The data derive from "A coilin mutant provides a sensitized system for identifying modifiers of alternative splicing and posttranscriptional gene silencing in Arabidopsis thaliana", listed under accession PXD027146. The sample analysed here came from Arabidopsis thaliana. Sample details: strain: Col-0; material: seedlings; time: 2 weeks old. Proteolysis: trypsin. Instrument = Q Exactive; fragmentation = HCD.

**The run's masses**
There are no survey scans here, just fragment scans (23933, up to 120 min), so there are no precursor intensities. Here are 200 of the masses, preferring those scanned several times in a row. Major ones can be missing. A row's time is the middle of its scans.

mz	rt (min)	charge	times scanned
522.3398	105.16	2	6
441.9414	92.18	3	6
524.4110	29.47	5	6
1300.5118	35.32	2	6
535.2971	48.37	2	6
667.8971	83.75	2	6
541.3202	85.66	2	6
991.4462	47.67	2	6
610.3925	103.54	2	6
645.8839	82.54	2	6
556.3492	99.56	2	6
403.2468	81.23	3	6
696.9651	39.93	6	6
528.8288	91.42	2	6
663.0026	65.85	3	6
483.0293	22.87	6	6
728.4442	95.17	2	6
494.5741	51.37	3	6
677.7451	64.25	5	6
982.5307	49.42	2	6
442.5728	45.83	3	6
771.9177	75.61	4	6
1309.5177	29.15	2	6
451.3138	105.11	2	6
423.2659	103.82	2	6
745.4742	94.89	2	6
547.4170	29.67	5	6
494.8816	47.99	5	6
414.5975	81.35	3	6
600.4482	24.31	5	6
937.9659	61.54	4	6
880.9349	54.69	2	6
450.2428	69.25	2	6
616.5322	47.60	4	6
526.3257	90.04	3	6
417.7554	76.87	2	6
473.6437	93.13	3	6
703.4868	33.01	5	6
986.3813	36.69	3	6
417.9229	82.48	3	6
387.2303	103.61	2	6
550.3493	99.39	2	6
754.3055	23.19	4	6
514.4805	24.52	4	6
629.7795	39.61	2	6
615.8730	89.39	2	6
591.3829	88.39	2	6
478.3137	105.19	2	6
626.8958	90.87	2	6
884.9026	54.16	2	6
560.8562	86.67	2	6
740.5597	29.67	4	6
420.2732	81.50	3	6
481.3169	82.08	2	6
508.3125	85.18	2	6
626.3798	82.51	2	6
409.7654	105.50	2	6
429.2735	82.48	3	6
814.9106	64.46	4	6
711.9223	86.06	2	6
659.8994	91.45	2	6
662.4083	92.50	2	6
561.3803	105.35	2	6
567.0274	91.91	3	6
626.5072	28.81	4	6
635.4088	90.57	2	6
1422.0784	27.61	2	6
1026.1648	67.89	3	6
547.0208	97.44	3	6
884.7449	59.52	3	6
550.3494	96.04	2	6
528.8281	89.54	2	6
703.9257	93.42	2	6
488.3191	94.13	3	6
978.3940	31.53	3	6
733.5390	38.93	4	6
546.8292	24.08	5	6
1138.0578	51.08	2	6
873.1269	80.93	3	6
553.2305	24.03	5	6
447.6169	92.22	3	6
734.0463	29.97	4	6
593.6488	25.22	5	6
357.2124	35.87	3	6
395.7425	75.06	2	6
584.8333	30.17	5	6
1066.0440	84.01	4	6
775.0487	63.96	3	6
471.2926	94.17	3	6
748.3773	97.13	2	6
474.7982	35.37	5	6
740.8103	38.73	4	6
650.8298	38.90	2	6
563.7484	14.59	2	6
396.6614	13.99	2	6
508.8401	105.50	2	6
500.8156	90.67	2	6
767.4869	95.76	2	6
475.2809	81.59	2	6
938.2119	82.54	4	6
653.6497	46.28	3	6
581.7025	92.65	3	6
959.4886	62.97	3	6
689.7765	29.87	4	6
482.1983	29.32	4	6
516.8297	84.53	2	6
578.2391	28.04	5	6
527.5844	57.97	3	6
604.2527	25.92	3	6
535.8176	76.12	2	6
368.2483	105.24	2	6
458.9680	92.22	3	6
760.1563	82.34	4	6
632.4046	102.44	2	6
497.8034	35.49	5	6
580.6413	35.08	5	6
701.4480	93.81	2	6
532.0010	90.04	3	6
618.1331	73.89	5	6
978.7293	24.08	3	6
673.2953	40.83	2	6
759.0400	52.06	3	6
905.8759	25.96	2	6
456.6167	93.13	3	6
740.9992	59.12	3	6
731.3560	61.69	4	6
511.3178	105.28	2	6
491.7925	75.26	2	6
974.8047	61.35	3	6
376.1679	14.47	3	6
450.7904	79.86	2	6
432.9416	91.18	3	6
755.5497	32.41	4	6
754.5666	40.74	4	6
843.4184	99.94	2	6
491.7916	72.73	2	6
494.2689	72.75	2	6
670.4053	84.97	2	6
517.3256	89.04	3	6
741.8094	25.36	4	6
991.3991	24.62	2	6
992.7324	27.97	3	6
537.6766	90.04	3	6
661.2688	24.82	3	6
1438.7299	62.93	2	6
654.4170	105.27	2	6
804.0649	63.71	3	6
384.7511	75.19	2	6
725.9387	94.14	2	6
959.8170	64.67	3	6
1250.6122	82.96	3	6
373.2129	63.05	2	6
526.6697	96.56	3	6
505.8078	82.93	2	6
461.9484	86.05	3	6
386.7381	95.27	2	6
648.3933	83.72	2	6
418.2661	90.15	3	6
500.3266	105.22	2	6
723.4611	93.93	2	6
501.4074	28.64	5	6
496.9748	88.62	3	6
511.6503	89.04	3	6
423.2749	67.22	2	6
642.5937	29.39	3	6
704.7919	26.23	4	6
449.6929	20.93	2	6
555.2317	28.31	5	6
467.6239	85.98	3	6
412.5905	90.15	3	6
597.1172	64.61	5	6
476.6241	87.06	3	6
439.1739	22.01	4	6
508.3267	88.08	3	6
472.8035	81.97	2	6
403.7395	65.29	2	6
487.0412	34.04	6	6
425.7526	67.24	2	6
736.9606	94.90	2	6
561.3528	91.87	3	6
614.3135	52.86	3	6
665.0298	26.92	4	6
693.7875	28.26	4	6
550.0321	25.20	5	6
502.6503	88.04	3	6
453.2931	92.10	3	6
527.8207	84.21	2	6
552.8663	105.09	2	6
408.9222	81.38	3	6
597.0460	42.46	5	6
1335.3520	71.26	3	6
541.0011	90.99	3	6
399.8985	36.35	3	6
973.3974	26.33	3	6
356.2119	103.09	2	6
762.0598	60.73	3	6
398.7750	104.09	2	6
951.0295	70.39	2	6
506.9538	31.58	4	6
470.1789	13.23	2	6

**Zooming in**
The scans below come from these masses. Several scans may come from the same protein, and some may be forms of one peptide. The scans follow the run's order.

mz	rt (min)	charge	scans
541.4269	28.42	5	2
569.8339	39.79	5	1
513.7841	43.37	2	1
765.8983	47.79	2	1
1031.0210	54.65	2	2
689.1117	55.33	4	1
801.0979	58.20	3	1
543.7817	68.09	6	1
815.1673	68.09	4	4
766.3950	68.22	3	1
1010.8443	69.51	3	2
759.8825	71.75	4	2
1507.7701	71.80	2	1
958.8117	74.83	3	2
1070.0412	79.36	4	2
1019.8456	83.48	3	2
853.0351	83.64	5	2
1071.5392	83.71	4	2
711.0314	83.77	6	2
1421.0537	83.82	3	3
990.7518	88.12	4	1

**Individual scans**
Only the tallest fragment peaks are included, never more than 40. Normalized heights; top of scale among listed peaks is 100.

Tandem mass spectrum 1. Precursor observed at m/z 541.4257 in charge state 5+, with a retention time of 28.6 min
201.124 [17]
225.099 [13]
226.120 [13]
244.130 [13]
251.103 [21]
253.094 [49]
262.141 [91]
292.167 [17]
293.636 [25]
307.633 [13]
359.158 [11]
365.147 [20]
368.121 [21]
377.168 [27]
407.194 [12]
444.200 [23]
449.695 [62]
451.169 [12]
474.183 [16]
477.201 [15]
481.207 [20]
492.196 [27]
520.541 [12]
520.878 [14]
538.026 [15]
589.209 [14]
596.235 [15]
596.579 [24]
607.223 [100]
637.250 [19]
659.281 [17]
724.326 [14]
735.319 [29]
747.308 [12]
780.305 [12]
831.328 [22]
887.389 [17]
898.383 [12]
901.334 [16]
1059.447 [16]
Ranking: none found

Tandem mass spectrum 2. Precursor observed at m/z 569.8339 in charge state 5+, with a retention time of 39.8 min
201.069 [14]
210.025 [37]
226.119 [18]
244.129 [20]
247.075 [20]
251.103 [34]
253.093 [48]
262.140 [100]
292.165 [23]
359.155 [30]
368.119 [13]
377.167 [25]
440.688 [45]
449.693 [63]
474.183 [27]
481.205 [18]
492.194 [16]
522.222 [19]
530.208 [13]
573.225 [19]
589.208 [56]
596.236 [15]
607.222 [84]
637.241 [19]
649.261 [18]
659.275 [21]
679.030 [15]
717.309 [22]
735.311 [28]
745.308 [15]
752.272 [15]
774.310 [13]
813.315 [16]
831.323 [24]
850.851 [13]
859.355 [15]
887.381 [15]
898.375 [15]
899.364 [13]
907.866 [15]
Ranking: unidentified

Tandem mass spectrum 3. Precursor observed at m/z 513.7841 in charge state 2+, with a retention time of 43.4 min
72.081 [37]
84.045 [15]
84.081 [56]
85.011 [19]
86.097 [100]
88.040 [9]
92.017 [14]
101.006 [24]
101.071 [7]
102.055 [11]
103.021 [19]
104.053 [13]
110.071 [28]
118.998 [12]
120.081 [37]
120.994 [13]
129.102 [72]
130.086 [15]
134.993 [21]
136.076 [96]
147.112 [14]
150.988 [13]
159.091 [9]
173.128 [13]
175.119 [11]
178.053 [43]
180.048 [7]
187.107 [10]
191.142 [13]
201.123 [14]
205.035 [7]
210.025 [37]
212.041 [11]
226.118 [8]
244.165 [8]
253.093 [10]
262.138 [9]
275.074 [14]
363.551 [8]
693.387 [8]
Ranking:
#1 YGLAAGVFTK 40%
#2 none of these 60%
Protein: Aldehyde dehydrogenase family 2 member B4, mitochondrial (ALDH2B4, Q9SU63), if the peptide is right
Ion assignments: 147.11 is y1 | 693.39 is y7 | 129.10 is y1-H2O | 130.09 is y1-NH3 | 72.08 is V immonium | 84.08 is K-NH3 immonium | 86.10 is L/I immonium | 120.08 is F immonium | 136.08 is Y immonium

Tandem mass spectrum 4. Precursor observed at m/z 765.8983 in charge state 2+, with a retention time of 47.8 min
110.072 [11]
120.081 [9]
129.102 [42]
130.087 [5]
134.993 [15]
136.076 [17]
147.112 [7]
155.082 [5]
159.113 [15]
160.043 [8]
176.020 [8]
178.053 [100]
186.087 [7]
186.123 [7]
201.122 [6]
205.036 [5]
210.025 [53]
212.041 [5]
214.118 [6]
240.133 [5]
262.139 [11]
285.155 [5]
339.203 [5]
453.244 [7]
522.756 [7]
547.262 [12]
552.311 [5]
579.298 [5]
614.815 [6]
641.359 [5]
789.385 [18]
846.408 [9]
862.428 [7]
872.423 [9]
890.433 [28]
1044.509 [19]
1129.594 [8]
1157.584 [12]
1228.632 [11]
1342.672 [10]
Ranking:
#1 FRQDIETPGLANVA 99%
Protein: Probable 2,3-bisphosphoglycerate-independent phosphoglycerate mutase 2 (PGM2, Q9M9K1)
Ion assignments: 641.36 is y7 | 547.26 is b4 | 789.39 is b6 | 890.43 is b7 | 1044.51 is b9 | 522.76 is b9++ | 1157.58 is b10 | 579.30 is b10++ | 1228.63 is b11 | 614.82 is b11++ | 1342.67 is b12 | 285.16 is y3-H2O | 872.42 is b7-H2O | 1129.59 is a10 | 339.20 is internal-PGLA | 453.24 is internal-PGLAN | 552.31 is internal-PGLANV | 120.08 is F immonium

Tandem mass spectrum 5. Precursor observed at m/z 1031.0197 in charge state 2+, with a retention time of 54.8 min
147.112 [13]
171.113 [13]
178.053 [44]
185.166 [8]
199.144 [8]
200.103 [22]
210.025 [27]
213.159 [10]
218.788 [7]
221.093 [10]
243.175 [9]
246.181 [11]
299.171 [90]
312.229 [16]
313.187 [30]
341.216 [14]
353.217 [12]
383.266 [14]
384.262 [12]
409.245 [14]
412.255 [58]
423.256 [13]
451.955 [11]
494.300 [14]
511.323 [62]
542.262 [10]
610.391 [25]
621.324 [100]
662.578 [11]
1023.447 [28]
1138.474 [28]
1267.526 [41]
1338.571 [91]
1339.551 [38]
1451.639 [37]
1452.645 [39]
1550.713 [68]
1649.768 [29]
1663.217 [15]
Ranking:
#1 VAQLVVLAEDC[+57.0215]NQPDYVK 99%
Protein: Small ribosomal subunit protein eS12z (RPS12A, Q9S9P1)
Ion assignments: 147.11 is y1 | 246.18 is y2 | 409.25 is y3 | 621.32 is y5 | 1023.45 is y8 | 1138.47 is y9 | 1267.53 is y10 | 1338.57 is y11 | 1451.64 is y12 | 1550.71 is y13 | 1649.77 is y14 | 171.11 is b2 | 299.17 is b3 | 412.26 is b4 | 511.32 is b5 | 610.39 is b6 | 494.30 is b5-NH3 | 384.26 is a4 | 185.17 is internal-LV-CO | 199.14 is internal-VV | 200.10 is internal-AQ | 213.16 is internal-LV | 312.23 is internal-LVV | 313.19 is internal-AQL | 341.22 is internal-QLV | 383.27 is internal-VVLA | 1452.65 is y12 isotope

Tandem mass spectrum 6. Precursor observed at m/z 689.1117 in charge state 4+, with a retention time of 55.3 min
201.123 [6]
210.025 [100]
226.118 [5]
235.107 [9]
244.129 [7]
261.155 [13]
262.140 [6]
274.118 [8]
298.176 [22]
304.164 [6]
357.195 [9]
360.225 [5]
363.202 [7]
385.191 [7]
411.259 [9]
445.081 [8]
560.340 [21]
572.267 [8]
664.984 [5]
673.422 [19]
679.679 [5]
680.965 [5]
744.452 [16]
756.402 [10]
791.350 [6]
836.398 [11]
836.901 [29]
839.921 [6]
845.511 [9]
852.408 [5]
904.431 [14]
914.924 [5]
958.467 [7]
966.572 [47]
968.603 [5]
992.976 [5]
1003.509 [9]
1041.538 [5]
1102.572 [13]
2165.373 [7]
Ranking:
#1 KVVGC[+57.0215]SC[+57.0215]LVVKDFGEETTALSIVNK 90%
Protein: Small ribosomal subunit protein eS12z (RPS12A, Q9S9P1)
Ion assignments: 261.16 is y2 | 360.23 is y3 | 560.34 is y5 | 673.42 is y6 | 744.45 is y7 | 845.51 is y8 | 791.35 is b7 | 904.43 is b8 | 1003.51 is b9 | 1102.57 is b10 | 839.92 is b15++ | 244.13 is y2-NH3

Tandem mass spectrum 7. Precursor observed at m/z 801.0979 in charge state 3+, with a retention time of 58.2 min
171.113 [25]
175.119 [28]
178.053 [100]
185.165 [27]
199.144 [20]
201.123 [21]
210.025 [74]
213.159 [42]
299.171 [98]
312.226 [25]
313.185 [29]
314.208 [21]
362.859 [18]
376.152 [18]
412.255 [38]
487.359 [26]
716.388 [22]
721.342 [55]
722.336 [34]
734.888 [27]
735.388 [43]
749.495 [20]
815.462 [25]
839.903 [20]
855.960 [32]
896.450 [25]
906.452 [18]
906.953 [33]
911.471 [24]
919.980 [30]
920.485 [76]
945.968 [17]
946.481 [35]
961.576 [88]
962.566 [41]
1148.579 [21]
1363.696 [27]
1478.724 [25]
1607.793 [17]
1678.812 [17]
Against scan 5, the neutral mass is about 340.25 Da heavier. Recurring here: that scan's b2, b3 and b4. Shifted by that mass: scan 5's y1 to 487.36 (y4 here), y3 to 749.50 (y6 here), y5 to 961.58 (y8 here), y8 to 1363.70 (y11 here), y9 to 1478.72 (y12 here).
Ranking:
#1 VAQLVVLAEDC[+57.0215]NQPDYVKLVK 99%
Protein: Small ribosomal subunit protein eS12z (RPS12A, Q9S9P1)
Ion assignments: 487.36 is y4 | 749.50 is y6 | 961.58 is y8 | 1363.70 is y11 | 1478.72 is y12 | 1607.79 is y13 | 1678.81 is y14 | 839.90 is y14++ | 896.45 is y15++ | 945.97 is y16++ | 171.11 is b2 | 299.17 is b3 | 412.26 is b4 | 312.23 is internal-LVV | 313.19 is internal-AQL | 376.15 is internal-PDY

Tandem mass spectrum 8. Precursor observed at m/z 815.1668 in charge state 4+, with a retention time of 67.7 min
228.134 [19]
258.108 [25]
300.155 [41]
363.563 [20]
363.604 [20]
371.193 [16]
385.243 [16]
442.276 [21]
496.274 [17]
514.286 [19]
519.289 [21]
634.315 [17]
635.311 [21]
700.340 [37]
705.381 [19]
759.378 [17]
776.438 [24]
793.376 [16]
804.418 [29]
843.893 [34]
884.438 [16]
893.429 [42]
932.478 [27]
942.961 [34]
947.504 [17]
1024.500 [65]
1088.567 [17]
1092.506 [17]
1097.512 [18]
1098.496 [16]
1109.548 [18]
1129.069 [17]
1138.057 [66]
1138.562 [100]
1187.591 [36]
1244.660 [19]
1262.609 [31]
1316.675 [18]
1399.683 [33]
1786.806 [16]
Ranking:
#1 TILDAIEQVGGIYVVTADHGNAEDMVKRDK 90%
Protein: Probable 2,3-bisphosphoglycerate-independent phosphoglycerate mutase 2 (PGM2, Q9M9K1)
Ion assignments: 776.44 is y6 | 1262.61 is y11 | 1399.68 is y12 | 700.34 is y12++ | 793.38 is y14++ | 843.89 is y15++ | 893.43 is y16++ | 942.96 is y17++ | 1024.50 is y18++ | 1109.55 is y20++ | 1138.06 is y21++ | 1187.59 is y22++ | 514.29 is b5 | 496.27 is b5-H2O | 228.13 is internal-QV | 258.11 is internal-EQ | 300.16 is internal-LDA | 371.19 is internal-IEQ | 1138.56 is y21++ isotope
Likely co-fragmented peptide: GLVPLVGSNNESWC[+57.0215]QGLDGLSSR [z=3] - 519.29 is y5 | 634.32 is y6 | 804.42 is y8 | 932.48 is y9 | 1092.51 is y10

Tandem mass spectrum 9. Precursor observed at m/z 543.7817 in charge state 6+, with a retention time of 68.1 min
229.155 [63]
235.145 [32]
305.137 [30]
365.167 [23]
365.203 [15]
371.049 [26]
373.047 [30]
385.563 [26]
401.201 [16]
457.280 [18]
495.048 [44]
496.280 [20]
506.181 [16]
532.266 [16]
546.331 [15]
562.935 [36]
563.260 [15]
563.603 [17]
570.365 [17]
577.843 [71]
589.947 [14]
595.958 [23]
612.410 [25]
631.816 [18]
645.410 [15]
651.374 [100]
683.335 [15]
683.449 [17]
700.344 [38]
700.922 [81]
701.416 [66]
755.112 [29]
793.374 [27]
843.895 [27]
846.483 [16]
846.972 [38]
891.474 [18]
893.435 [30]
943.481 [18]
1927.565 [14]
Same neutral mass as scan 8, in a different charge state and at about the same time. Shared peaks include that scan's y12++, y14++, y15++ and y16++.
Ranking:
#1 TILDAIEQVGGIYVVTADHGNAEDMVKRDK 90%
Protein: Probable 2,3-bisphosphoglycerate-independent phosphoglycerate mutase 2 (PGM2, Q9M9K1)
Ion assignments: 645.41 is y5 | 891.47 is y7 | 631.82 is y11++ | 700.34 is y12++ | 793.37 is y14++ | 843.90 is y15++ | 562.94 is y15+++ | 893.44 is y16++ | 595.96 is y16+++ | 683.34 is y18+++ | 496.28 is b5-H2O

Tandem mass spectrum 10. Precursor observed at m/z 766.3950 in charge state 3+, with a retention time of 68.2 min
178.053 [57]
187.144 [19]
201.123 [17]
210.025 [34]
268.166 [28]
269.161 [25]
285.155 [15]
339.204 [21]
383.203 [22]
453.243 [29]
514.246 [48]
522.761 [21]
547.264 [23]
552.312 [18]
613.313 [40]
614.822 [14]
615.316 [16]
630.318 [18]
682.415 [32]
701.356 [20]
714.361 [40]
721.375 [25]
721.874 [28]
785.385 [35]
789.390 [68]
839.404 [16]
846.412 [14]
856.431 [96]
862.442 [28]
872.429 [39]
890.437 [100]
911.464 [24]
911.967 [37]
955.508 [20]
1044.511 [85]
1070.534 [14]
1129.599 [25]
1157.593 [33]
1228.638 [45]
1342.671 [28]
Relative to scan 4, this peptide measures about 766.38 Da heavier. The peaks in common include scan 4's b6, b7, b9, b9++, b10, b11, b11++ and b12.
Ranking:
#1 FRQDIETPGLANVAATVMNLH 99%
Protein: Probable 2,3-bisphosphoglycerate-independent phosphoglycerate mutase 2 (PGM2, Q9M9K1)
Ion assignments: 269.16 is y2 | 383.20 is y3 | 514.25 is y4 | 613.31 is y5 | 714.36 is y6 | 856.43 is y8 | 955.51 is y9 | 547.26 is b4 | 789.39 is b6 | 890.44 is b7 | 1044.51 is b9 | 522.76 is b9++ | 1157.59 is b10 | 1228.64 is b11 | 614.82 is b11++ | 1342.67 is b12 | 721.38 is b13++ | 839.40 is y8-NH3 | 872.43 is b7-H2O | 862.44 is a7 | 1129.60 is a10 | 201.12 is internal-TV | 268.17 is internal-PGL | 285.16 is internal-ANV | 339.20 is internal-PGLA | 453.24 is internal-PGLAN | 552.31 is internal-PGLANV | 721.87 is b13++ isotope

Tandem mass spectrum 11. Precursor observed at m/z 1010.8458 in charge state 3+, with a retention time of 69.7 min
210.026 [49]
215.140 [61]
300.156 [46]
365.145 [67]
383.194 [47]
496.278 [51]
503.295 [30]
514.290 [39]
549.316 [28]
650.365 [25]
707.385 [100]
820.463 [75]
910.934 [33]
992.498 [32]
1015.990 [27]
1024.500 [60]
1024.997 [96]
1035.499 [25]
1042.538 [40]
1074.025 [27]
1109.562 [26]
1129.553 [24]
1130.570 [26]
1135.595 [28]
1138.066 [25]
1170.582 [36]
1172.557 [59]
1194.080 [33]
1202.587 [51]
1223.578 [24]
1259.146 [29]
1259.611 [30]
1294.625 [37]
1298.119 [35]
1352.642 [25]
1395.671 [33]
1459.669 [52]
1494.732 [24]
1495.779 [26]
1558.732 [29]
Against scan 8, this peptide measures about 227.12 Da lighter. The peaks in common include that scan's b5. Shifted by that mass, divided by the ion's charge: scan 8's y6 to 549.32 (y4 here), y11 to 1035.50 (y9 here), y12 to 1172.56 (y10 here), y18++ to 910.93 (y16++ here), y21++ to 1024.50 (y19++ here).
Ranking:
#1 TILDAIEQVGGIYVVTADHGNAEDM[+15.9949]VKR 90%
Protein: Probable 2,3-bisphosphoglycerate-independent phosphoglycerate mutase 2 (PGM2, Q9M9K1)
Ion assignments: 549.32 is y4 | 1035.50 is y9 | 1172.56 is y10 | 1459.67 is y13 | 1558.73 is y14 | 910.93 is y16++ | 1024.50 is y19++ | 1074.03 is y20++ | 1138.07 is y21++ | 1202.59 is y22++ | 1259.15 is y23++ | 1294.63 is y24++ | 215.14 is b2 | 514.29 is b5 | 1223.58 is y11-CH4SO | 1395.67 is y13-CH4SO | 1494.73 is y14-CH4SO | 992.50 is y19-CH4SO++ | 1015.99 is y19-NH3++ | 1129.55 is y21-NH3++ | 1170.58 is y22-CH4SO++ | 1194.08 is y22-NH3++ | 496.28 is b5-H2O | 300.16 is internal-LDA | 1025.00 is y19++ isotope

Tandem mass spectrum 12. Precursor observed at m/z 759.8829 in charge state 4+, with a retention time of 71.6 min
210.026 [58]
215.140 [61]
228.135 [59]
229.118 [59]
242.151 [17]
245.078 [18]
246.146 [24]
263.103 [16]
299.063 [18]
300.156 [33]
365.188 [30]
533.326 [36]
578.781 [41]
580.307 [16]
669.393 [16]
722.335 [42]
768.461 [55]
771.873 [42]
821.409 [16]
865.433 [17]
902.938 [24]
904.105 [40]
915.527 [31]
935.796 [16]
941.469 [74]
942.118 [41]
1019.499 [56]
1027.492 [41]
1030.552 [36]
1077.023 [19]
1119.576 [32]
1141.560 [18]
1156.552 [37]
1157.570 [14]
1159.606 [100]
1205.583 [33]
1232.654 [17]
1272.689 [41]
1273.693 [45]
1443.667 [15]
Ranking: no confident match

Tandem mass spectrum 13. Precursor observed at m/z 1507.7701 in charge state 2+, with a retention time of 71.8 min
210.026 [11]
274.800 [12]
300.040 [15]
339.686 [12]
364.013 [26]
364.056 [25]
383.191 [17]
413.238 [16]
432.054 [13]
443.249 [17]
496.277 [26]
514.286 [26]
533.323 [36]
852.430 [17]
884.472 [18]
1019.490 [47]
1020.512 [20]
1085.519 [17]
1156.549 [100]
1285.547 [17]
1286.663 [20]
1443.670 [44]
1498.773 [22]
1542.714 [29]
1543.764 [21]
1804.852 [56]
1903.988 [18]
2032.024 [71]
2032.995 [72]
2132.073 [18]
Relative to scan 11, this peptide measures about 15.99 Da lighter. The peaks in common include that scan's b5. Moved by the same mass: scan 11's y4 to 533.32, y9 to 1019.49, y10 to 1156.55, y13 to 1443.67, y14 to 1542.71.
Ranking:
#1 TILDAIEQVGGIYVVTADHGNAEDMVKR 90%
Protein: Probable 2,3-bisphosphoglycerate-independent phosphoglycerate mutase 2 (PGM2, Q9M9K1)
Ion assignments: 533.32 is y4 | 1019.49 is y9 | 1156.55 is y10 | 1443.67 is y13 | 1542.71 is y14 | 1804.85 is y16 | 443.25 is b4 | 514.29 is b5 | 884.47 is b8 | 496.28 is b5-H2O | 1498.77 is prec-H2O++ | 413.24 is internal-ILDA

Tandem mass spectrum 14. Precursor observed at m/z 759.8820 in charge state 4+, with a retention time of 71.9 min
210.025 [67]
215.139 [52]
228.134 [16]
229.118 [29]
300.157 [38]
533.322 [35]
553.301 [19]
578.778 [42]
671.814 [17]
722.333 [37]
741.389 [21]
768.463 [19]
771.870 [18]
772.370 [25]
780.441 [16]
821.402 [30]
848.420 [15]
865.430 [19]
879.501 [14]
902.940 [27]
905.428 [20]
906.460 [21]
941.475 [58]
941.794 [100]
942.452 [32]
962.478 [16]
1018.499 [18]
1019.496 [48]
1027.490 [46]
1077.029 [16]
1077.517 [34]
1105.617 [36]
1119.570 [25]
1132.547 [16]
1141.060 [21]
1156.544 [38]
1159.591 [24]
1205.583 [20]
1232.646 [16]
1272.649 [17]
Ranking: no peptide assigned

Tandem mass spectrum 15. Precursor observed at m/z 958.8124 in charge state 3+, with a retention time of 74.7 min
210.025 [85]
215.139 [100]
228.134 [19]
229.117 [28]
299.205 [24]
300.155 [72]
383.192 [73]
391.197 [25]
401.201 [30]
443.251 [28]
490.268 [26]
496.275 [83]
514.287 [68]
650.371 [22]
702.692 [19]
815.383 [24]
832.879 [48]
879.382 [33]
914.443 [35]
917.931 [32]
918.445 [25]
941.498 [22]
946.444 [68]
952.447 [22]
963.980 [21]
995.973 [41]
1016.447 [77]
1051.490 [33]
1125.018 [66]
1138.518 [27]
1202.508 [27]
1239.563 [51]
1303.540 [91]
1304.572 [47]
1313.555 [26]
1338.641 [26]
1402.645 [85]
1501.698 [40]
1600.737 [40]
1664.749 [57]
Against scan 11, this peptide measures about 156.10 Da lighter. Shared peaks include that scan's b2 and b5. Moved by the same mass, divided by the ion's charge: that scan's y9 to 879.38 (y8 here), y10 to 1016.45 (y9 here), y14 to 1402.65 (y13 here), y16++ to 832.88 (y15++ here), y19++ to 946.44 (y18++ here).
Ranking:
#1 TILDAIEQVGGIYVVTADHGNAEDM[+15.9949]VK 99%
Protein: Probable 2,3-bisphosphoglycerate-independent phosphoglycerate mutase 2 (PGM2, Q9M9K1)
Ion assignments: 879.38 is y8 | 1016.45 is y9 | 1202.51 is y11 | 1303.54 is y12 | 1402.65 is y13 | 1501.70 is y14 | 1664.75 is y15 | 832.88 is y15++ | 917.93 is y17++ | 946.44 is y18++ | 995.97 is y19++ | 215.14 is b2 | 443.25 is b4 | 514.29 is b5 | 815.38 is y8-CH4SO | 952.45 is y9-CH4SO | 1239.56 is y12-CH4SO | 914.44 is y18-CH4SO++ | 963.98 is y19-CH4SO++ | 1051.49 is y20-NH3++ | 496.28 is b5-H2O | 228.13 is internal-QV | 229.12 is internal-LD | 300.16 is internal-LDA | 391.20 is internal-GGIY

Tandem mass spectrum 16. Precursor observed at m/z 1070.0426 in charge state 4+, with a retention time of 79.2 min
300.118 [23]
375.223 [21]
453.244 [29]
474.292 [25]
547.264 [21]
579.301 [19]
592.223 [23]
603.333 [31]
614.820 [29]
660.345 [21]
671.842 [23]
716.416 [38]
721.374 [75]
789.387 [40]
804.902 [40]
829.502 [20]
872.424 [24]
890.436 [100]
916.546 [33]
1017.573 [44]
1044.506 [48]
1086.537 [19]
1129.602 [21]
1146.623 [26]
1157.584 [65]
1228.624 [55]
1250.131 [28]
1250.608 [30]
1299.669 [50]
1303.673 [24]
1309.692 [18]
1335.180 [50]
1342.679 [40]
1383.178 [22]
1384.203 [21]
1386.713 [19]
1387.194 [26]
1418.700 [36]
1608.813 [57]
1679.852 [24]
Relative to scan 10, this peptide measures about 1979.98 Da heavier. Recurring here: that scan's b6, b7, b9, b10, b11, b11++, b12 and b13++.
Ranking:
#1 FRQDIETPGLANVAATVM[+15.9949]NLHGFVAPSDYETSLIEVVEK 98%
Protein: Probable 2,3-bisphosphoglycerate-independent phosphoglycerate mutase 2 (PGM2, Q9M9K1)
Ion assignments: 375.22 is y3 | 474.29 is y4 | 603.33 is y5 | 716.42 is y6 | 829.50 is y7 | 916.55 is y8 | 1017.57 is y9 | 1146.62 is y10 | 1309.69 is y11 | 1608.81 is y14 | 804.90 is y14++ | 1679.85 is y15 | 1383.18 is y25++ | 1418.70 is y26++ | 547.26 is b4 | 660.35 is b5 | 789.39 is b6 | 890.44 is b7 | 1044.51 is b9 | 1157.58 is b10 | 579.30 is b10++ | 1228.62 is b11 | 614.82 is b11++ | 1342.68 is b12 | 671.84 is b12++ | 721.37 is b13++ | 1250.13 is b23++ | 1299.67 is b24++ | 1335.18 is b25++ | 1129.60 is y10-NH3 | 1386.71 is y26-CH4SO++ | 872.42 is b7-H2O | 300.12 is internal-PSD | 453.24 is internal-PGLAN | 592.22 is internal-PSDYE

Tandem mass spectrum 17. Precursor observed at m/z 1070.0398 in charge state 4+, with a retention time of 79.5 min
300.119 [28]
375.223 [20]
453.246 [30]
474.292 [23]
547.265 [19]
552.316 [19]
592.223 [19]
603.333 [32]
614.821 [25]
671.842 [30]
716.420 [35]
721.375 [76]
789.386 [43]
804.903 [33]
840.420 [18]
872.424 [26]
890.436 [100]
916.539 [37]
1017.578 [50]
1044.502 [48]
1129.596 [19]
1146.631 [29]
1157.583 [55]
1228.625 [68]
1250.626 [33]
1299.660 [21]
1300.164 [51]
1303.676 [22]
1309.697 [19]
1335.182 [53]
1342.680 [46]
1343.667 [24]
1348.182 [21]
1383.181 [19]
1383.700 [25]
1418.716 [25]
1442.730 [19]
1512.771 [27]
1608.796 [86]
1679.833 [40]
The same precursor as scan 16 and at about the same time. Recurring here: that scan's y9, y10, y11, y14, y14++, y15, y25++ and y26++.
Ranking:
#1 FRQDIETPGLANVAATVM[+15.9949]NLHGFVAPSDYETSLIEVVEK 98%
Protein: Probable 2,3-bisphosphoglycerate-independent phosphoglycerate mutase 2 (PGM2, Q9M9K1)
Ion assignments: 375.22 is y3 | 474.29 is y4 | 603.33 is y5 | 716.42 is y6 | 916.54 is y8 | 1017.58 is y9 | 1146.63 is y10 | 1309.70 is y11 | 1608.80 is y14 | 804.90 is y14++ | 1679.83 is y15 | 840.42 is y15++ | 1383.18 is y25++ | 1418.72 is y26++ | 547.27 is b4 | 789.39 is b6 | 890.44 is b7 | 1044.50 is b9 | 1157.58 is b10 | 1228.63 is b11 | 614.82 is b11++ | 1342.68 is b12 | 671.84 is b12++ | 721.38 is b13++ | 1512.77 is b14 | 1299.66 is b24++ | 1335.18 is b25++ | 1383.70 is b26++ | 1129.60 is y10-NH3 | 872.42 is b7-H2O | 300.12 is internal-PSD | 453.25 is internal-PGLAN | 552.32 is internal-PGLANV | 592.22 is internal-PSDYE | 1300.16 is b24++ isotope

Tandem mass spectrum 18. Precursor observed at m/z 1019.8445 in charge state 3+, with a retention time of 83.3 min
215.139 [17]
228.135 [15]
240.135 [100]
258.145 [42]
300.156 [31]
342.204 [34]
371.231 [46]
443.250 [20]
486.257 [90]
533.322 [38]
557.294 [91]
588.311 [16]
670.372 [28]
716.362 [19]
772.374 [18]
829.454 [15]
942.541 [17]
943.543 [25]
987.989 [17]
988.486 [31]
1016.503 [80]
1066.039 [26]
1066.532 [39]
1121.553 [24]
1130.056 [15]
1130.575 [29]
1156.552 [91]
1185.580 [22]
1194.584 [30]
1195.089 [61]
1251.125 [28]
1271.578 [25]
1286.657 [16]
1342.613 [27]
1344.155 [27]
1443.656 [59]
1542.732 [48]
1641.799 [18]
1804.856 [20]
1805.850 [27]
Relative to scan 13, this peptide measures about 42.99 Da heavier. The peaks in common include scan 13's y4, y10, y13, y14 and y16.
Ranking:
#1 [+43.0058]-TILDAIEQVGGIYVVTADHGNAEDMVKR 90%
Protein: Probable 2,3-bisphosphoglycerate-independent phosphoglycerate mutase 2 (PGM2, Q9M9K1)
Ion assignments: 533.32 is y4 | 1156.55 is y10 | 1271.58 is y11 | 1342.61 is y12 | 1443.66 is y13 | 1542.73 is y14 | 1641.80 is y15 | 1804.86 is y16 | 987.99 is y18++ | 1016.50 is y19++ | 1066.04 is y20++ | 1130.06 is y21++ | 1194.58 is y22++ | 1251.13 is y23++ | 1286.66 is y24++ | 1344.16 is y25++ | 258.15 is b2 | 371.23 is b3 | 486.26 is b4 | 557.29 is b5 | 670.37 is b6 | 1121.55 is y21-NH3++ | 1185.58 is y22-H2O++ | 240.14 is b2-H2O | 1066.53 is b10-NH3 | 228.14 is internal-QV | 300.16 is internal-LDA | 342.20 is internal-ILD | 988.49 is y18++ isotope | 1195.09 is y22++ isotope | 1805.85 is y16 isotope

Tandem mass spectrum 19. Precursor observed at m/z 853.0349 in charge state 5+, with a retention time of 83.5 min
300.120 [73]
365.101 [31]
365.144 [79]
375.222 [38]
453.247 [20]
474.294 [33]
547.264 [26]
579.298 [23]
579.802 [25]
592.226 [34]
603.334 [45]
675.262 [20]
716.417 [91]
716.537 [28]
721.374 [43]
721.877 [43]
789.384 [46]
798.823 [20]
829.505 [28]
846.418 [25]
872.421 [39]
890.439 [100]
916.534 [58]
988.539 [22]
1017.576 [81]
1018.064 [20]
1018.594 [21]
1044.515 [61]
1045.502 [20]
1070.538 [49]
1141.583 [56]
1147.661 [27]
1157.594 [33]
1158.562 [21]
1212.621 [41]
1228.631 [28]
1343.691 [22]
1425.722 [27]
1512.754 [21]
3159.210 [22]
Against scan 17, the neutral mass is about 15.99 Da lighter. Shared peaks include scan 17's b13++, b14, y3, y4, y5, y6, y8 and y9.
Ranking:
#1 FRQDIETPGLANVAATVMNLHGFVAPSDYETSLIEVVEK 90%
Protein: Probable 2,3-bisphosphoglycerate-independent phosphoglycerate mutase 2 (PGM2, Q9M9K1)
Ion assignments: 375.22 is y3 | 474.29 is y4 | 603.33 is y5 | 716.42 is y6 | 829.51 is y7 | 916.53 is y8 | 1017.58 is y9 | 547.26 is b4 | 789.38 is b6 | 890.44 is b7 | 1044.52 is b9 | 1157.59 is b10 | 579.30 is b10++ | 1228.63 is b11 | 721.37 is b13++ | 1512.75 is b14 | 872.42 is b7-H2O | 300.12 is internal-PSD | 453.25 is internal-PGLAN | 592.23 is internal-PSDYE | 579.80 is b10++ isotope | 721.88 is b13++ isotope

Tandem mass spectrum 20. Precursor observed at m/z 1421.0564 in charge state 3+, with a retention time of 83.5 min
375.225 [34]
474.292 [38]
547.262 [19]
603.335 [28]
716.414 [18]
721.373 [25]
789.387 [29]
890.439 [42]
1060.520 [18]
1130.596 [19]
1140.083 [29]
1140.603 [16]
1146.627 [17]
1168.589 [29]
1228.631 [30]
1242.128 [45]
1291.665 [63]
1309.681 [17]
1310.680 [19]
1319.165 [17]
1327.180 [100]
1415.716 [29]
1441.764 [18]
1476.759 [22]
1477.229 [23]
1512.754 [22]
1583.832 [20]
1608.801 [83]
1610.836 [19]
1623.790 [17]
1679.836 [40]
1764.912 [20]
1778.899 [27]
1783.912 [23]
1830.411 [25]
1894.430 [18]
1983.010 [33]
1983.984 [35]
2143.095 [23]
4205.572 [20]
Same neutral mass as scan 19, at another charge and at about the same time. Recurring here: that scan's b7, b11, b13++, b14, y3, y4, y5 and y6.
Ranking:
#1 FRQDIETPGLANVAATVMNLHGFVAPSDYETSLIEVVEK 99%
Protein: Probable 2,3-bisphosphoglycerate-independent phosphoglycerate mutase 2 (PGM2, Q9M9K1)
Ion assignments: 375.23 is y3 | 474.29 is y4 | 603.34 is y5 | 716.41 is y6 | 1146.63 is y10 | 1309.68 is y11 | 1608.80 is y14 | 1679.84 is y15 | 1778.90 is y16 | 1983.01 is y18 | 1060.52 is y19++ | 547.26 is b4 | 789.39 is b6 | 890.44 is b7 | 1228.63 is b11 | 1441.76 is b13 | 721.37 is b13++ | 1512.75 is b14 | 1583.83 is b15 | 1783.91 is b17 | 1140.08 is b21++ | 1168.59 is b22++ | 1242.13 is b23++ | 1291.67 is b24++ | 1327.18 is b25++ | 1476.76 is b28++ | 1894.43 is b35++ | 1310.68 is y11 isotope

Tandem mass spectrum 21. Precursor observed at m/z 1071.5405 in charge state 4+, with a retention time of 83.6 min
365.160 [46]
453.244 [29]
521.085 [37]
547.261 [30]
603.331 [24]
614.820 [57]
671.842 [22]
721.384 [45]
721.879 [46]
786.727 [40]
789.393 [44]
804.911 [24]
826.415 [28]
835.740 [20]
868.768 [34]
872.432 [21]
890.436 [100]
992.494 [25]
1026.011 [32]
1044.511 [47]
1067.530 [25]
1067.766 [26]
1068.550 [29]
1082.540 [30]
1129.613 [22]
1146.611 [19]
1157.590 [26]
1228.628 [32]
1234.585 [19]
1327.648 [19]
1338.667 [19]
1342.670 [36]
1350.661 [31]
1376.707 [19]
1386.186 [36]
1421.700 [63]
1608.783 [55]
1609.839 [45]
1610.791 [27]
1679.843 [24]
Ranking: no reliable match

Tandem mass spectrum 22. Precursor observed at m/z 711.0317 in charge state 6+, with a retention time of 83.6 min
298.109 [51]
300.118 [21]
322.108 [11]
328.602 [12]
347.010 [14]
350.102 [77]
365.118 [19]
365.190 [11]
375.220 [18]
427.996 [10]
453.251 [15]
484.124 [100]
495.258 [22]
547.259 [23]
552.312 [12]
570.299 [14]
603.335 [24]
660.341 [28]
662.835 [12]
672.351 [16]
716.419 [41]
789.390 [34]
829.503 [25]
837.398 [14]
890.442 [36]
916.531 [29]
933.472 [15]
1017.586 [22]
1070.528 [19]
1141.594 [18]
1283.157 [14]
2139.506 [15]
Same neutral mass as scan 20, at another charge and at about the same time. Shared peaks include scan 20's b4, b6, b7, y3, y5 and y6.
Ranking:
#1 FRQDIETPGLANVAATVMNLHGFVAPSDYETSLIEVVEK 90%
Protein: Probable 2,3-bisphosphoglycerate-independent phosphoglycerate mutase 2 (PGM2, Q9M9K1)
Ion assignments: 375.22 is y3 | 603.34 is y5 | 716.42 is y6 | 829.50 is y7 | 916.53 is y8 | 1017.59 is y9 | 547.26 is b4 | 660.34 is b5 | 789.39 is b6 | 890.44 is b7 | 570.30 is b10-H2O++ | 662.84 is b12-H2O++ | 1283.16 is b24-NH3++ | 300.12 is internal-PSD | 552.31 is internal-PGLANV

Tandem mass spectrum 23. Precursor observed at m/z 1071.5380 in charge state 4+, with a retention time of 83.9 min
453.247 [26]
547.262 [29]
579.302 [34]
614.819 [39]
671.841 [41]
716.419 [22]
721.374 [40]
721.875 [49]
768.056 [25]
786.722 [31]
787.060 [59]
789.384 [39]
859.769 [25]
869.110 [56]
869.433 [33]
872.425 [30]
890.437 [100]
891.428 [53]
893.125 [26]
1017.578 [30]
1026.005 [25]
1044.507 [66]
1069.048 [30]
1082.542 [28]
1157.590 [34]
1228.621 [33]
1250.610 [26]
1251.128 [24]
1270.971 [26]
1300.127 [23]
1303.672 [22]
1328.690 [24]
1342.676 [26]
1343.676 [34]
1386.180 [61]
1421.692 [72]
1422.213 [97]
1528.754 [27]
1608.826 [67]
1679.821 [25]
Ranking: no reliable match

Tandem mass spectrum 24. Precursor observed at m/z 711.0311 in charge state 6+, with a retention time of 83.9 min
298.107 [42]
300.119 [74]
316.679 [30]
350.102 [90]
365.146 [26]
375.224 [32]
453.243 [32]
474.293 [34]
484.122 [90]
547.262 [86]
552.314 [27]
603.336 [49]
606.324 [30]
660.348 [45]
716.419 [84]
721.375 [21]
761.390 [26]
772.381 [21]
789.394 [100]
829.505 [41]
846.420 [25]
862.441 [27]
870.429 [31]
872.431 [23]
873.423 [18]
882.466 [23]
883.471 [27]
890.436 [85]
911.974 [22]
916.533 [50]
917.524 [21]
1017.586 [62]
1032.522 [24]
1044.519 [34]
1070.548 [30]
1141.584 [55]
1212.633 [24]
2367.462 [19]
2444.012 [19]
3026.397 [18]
Same precursor as scan 22 and at about the same time. Shared peaks include that scan's b6, b7, y3, y5, y6, y7, y8 and y9.
Ranking:
#1 FRQDIETPGLANVAATVMNLHGFVAPSDYETSLIEVVEK 90%
Protein: Probable 2,3-bisphosphoglycerate-independent phosphoglycerate mutase 2 (PGM2, Q9M9K1)
Ion assignments: 375.22 is y3 | 474.29 is y4 | 603.34 is y5 | 716.42 is y6 | 829.51 is y7 | 916.53 is y8 | 1017.59 is y9 | 547.26 is b4 | 660.35 is b5 | 789.39 is b6 | 890.44 is b7 | 1044.52 is b9 | 721.38 is b13++ | 872.43 is b7-H2O | 883.47 is b17-H2O++ | 761.39 is a6 | 862.44 is a7 | 300.12 is internal-PSD | 453.24 is internal-PGLAN | 552.31 is internal-PGLANV

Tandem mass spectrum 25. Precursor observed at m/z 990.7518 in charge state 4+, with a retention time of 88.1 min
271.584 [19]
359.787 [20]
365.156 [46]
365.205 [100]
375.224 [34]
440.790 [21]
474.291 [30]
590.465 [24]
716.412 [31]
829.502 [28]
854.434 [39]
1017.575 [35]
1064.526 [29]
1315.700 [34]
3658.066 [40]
Ranking:
#1 QDIETPGLANVAATVMNLHGFVAPSDYETSLIEVVEK selected as M+2 55%
#2 none of these 45%
Protein: Probable 2,3-bisphosphoglycerate-independent phosphoglycerate mutase 2 (PGM2, Q9M9K1), if the peptide is right
Ion assignments: 375.22 is y3 | 474.29 is y4 | 716.41 is y6 | 829.50 is y7 | 1017.58 is y9 | 854.43 is b8

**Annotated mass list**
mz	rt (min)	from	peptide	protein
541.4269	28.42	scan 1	unassigned	-
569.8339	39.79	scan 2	unassigned	-
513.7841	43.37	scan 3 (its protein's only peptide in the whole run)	YGLAAGVFTK (only a guess)	ALDH2B4, if the peptide is right (rests on one peptide)
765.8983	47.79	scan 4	FRQDIETPGLANVA	PGM2
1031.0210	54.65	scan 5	VAQLVVLAEDC[+57.0215]NQPDYVK	RPS12A
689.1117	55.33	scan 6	KVVGC[+57.0215]SC[+57.0215]LVVKDFGEETTALSIVNK	RPS12A
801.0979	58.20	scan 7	VAQLVVLAEDC[+57.0215]NQPDYVKLVK	RPS12A
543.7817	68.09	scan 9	TILDAIEQVGGIYVVTADHGNAEDMVKRDK	PGM2
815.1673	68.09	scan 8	TILDAIEQVGGIYVVTADHGNAEDMVKRDK	PGM2
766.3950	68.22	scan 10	FRQDIETPGLANVAATVMNLH	PGM2
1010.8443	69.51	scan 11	TILDAIEQVGGIYVVTADHGNAEDM[+15.9949]VKR	PGM2
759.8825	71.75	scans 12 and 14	unassigned	-
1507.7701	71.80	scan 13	TILDAIEQVGGIYVVTADHGNAEDMVKR	PGM2
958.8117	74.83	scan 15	TILDAIEQVGGIYVVTADHGNAEDM[+15.9949]VK	PGM2
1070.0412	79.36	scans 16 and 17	FRQDIETPGLANVAATVM[+15.9949]NLHGFVAPSDYETSLIEVVEK	PGM2
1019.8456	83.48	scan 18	[+43.0058]-TILDAIEQVGGIYVVTADHGNAEDMVKR	PGM2
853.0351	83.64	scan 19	FRQDIETPGLANVAATVMNLHGFVAPSDYETSLIEVVEK	PGM2
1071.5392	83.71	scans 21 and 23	unassigned	-
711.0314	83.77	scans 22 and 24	FRQDIETPGLANVAATVMNLHGFVAPSDYETSLIEVVEK	PGM2
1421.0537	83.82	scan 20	FRQDIETPGLANVAATVMNLHGFVAPSDYETSLIEVVEK	PGM2
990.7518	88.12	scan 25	QDIETPGLANVAATVMNLHGFVAPSDYETSLIEVVEK selected as M+2 (uncertain)	PGM2, if the peptide is right

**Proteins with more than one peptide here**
- Scans 4, 8, 9, 10, 11, 13, 15, 16, 17, 18, 19, 20, 22 and 24: 6 peptides of Probable 2,3-bisphosphoglycerate-independent phosphoglycerate mutase 2 (PGM2, Q9M9K1). These scans cover residues 455-484 and 522-560 of its 560 residues. Scan 25 may belong here too.
- Scans 5, 6 and 7: 3 peptides of Small ribosomal subunit protein eS12z (RPS12A, Q9S9P1). These scans cover residues 59-79 and 115-139 of its 144 residues.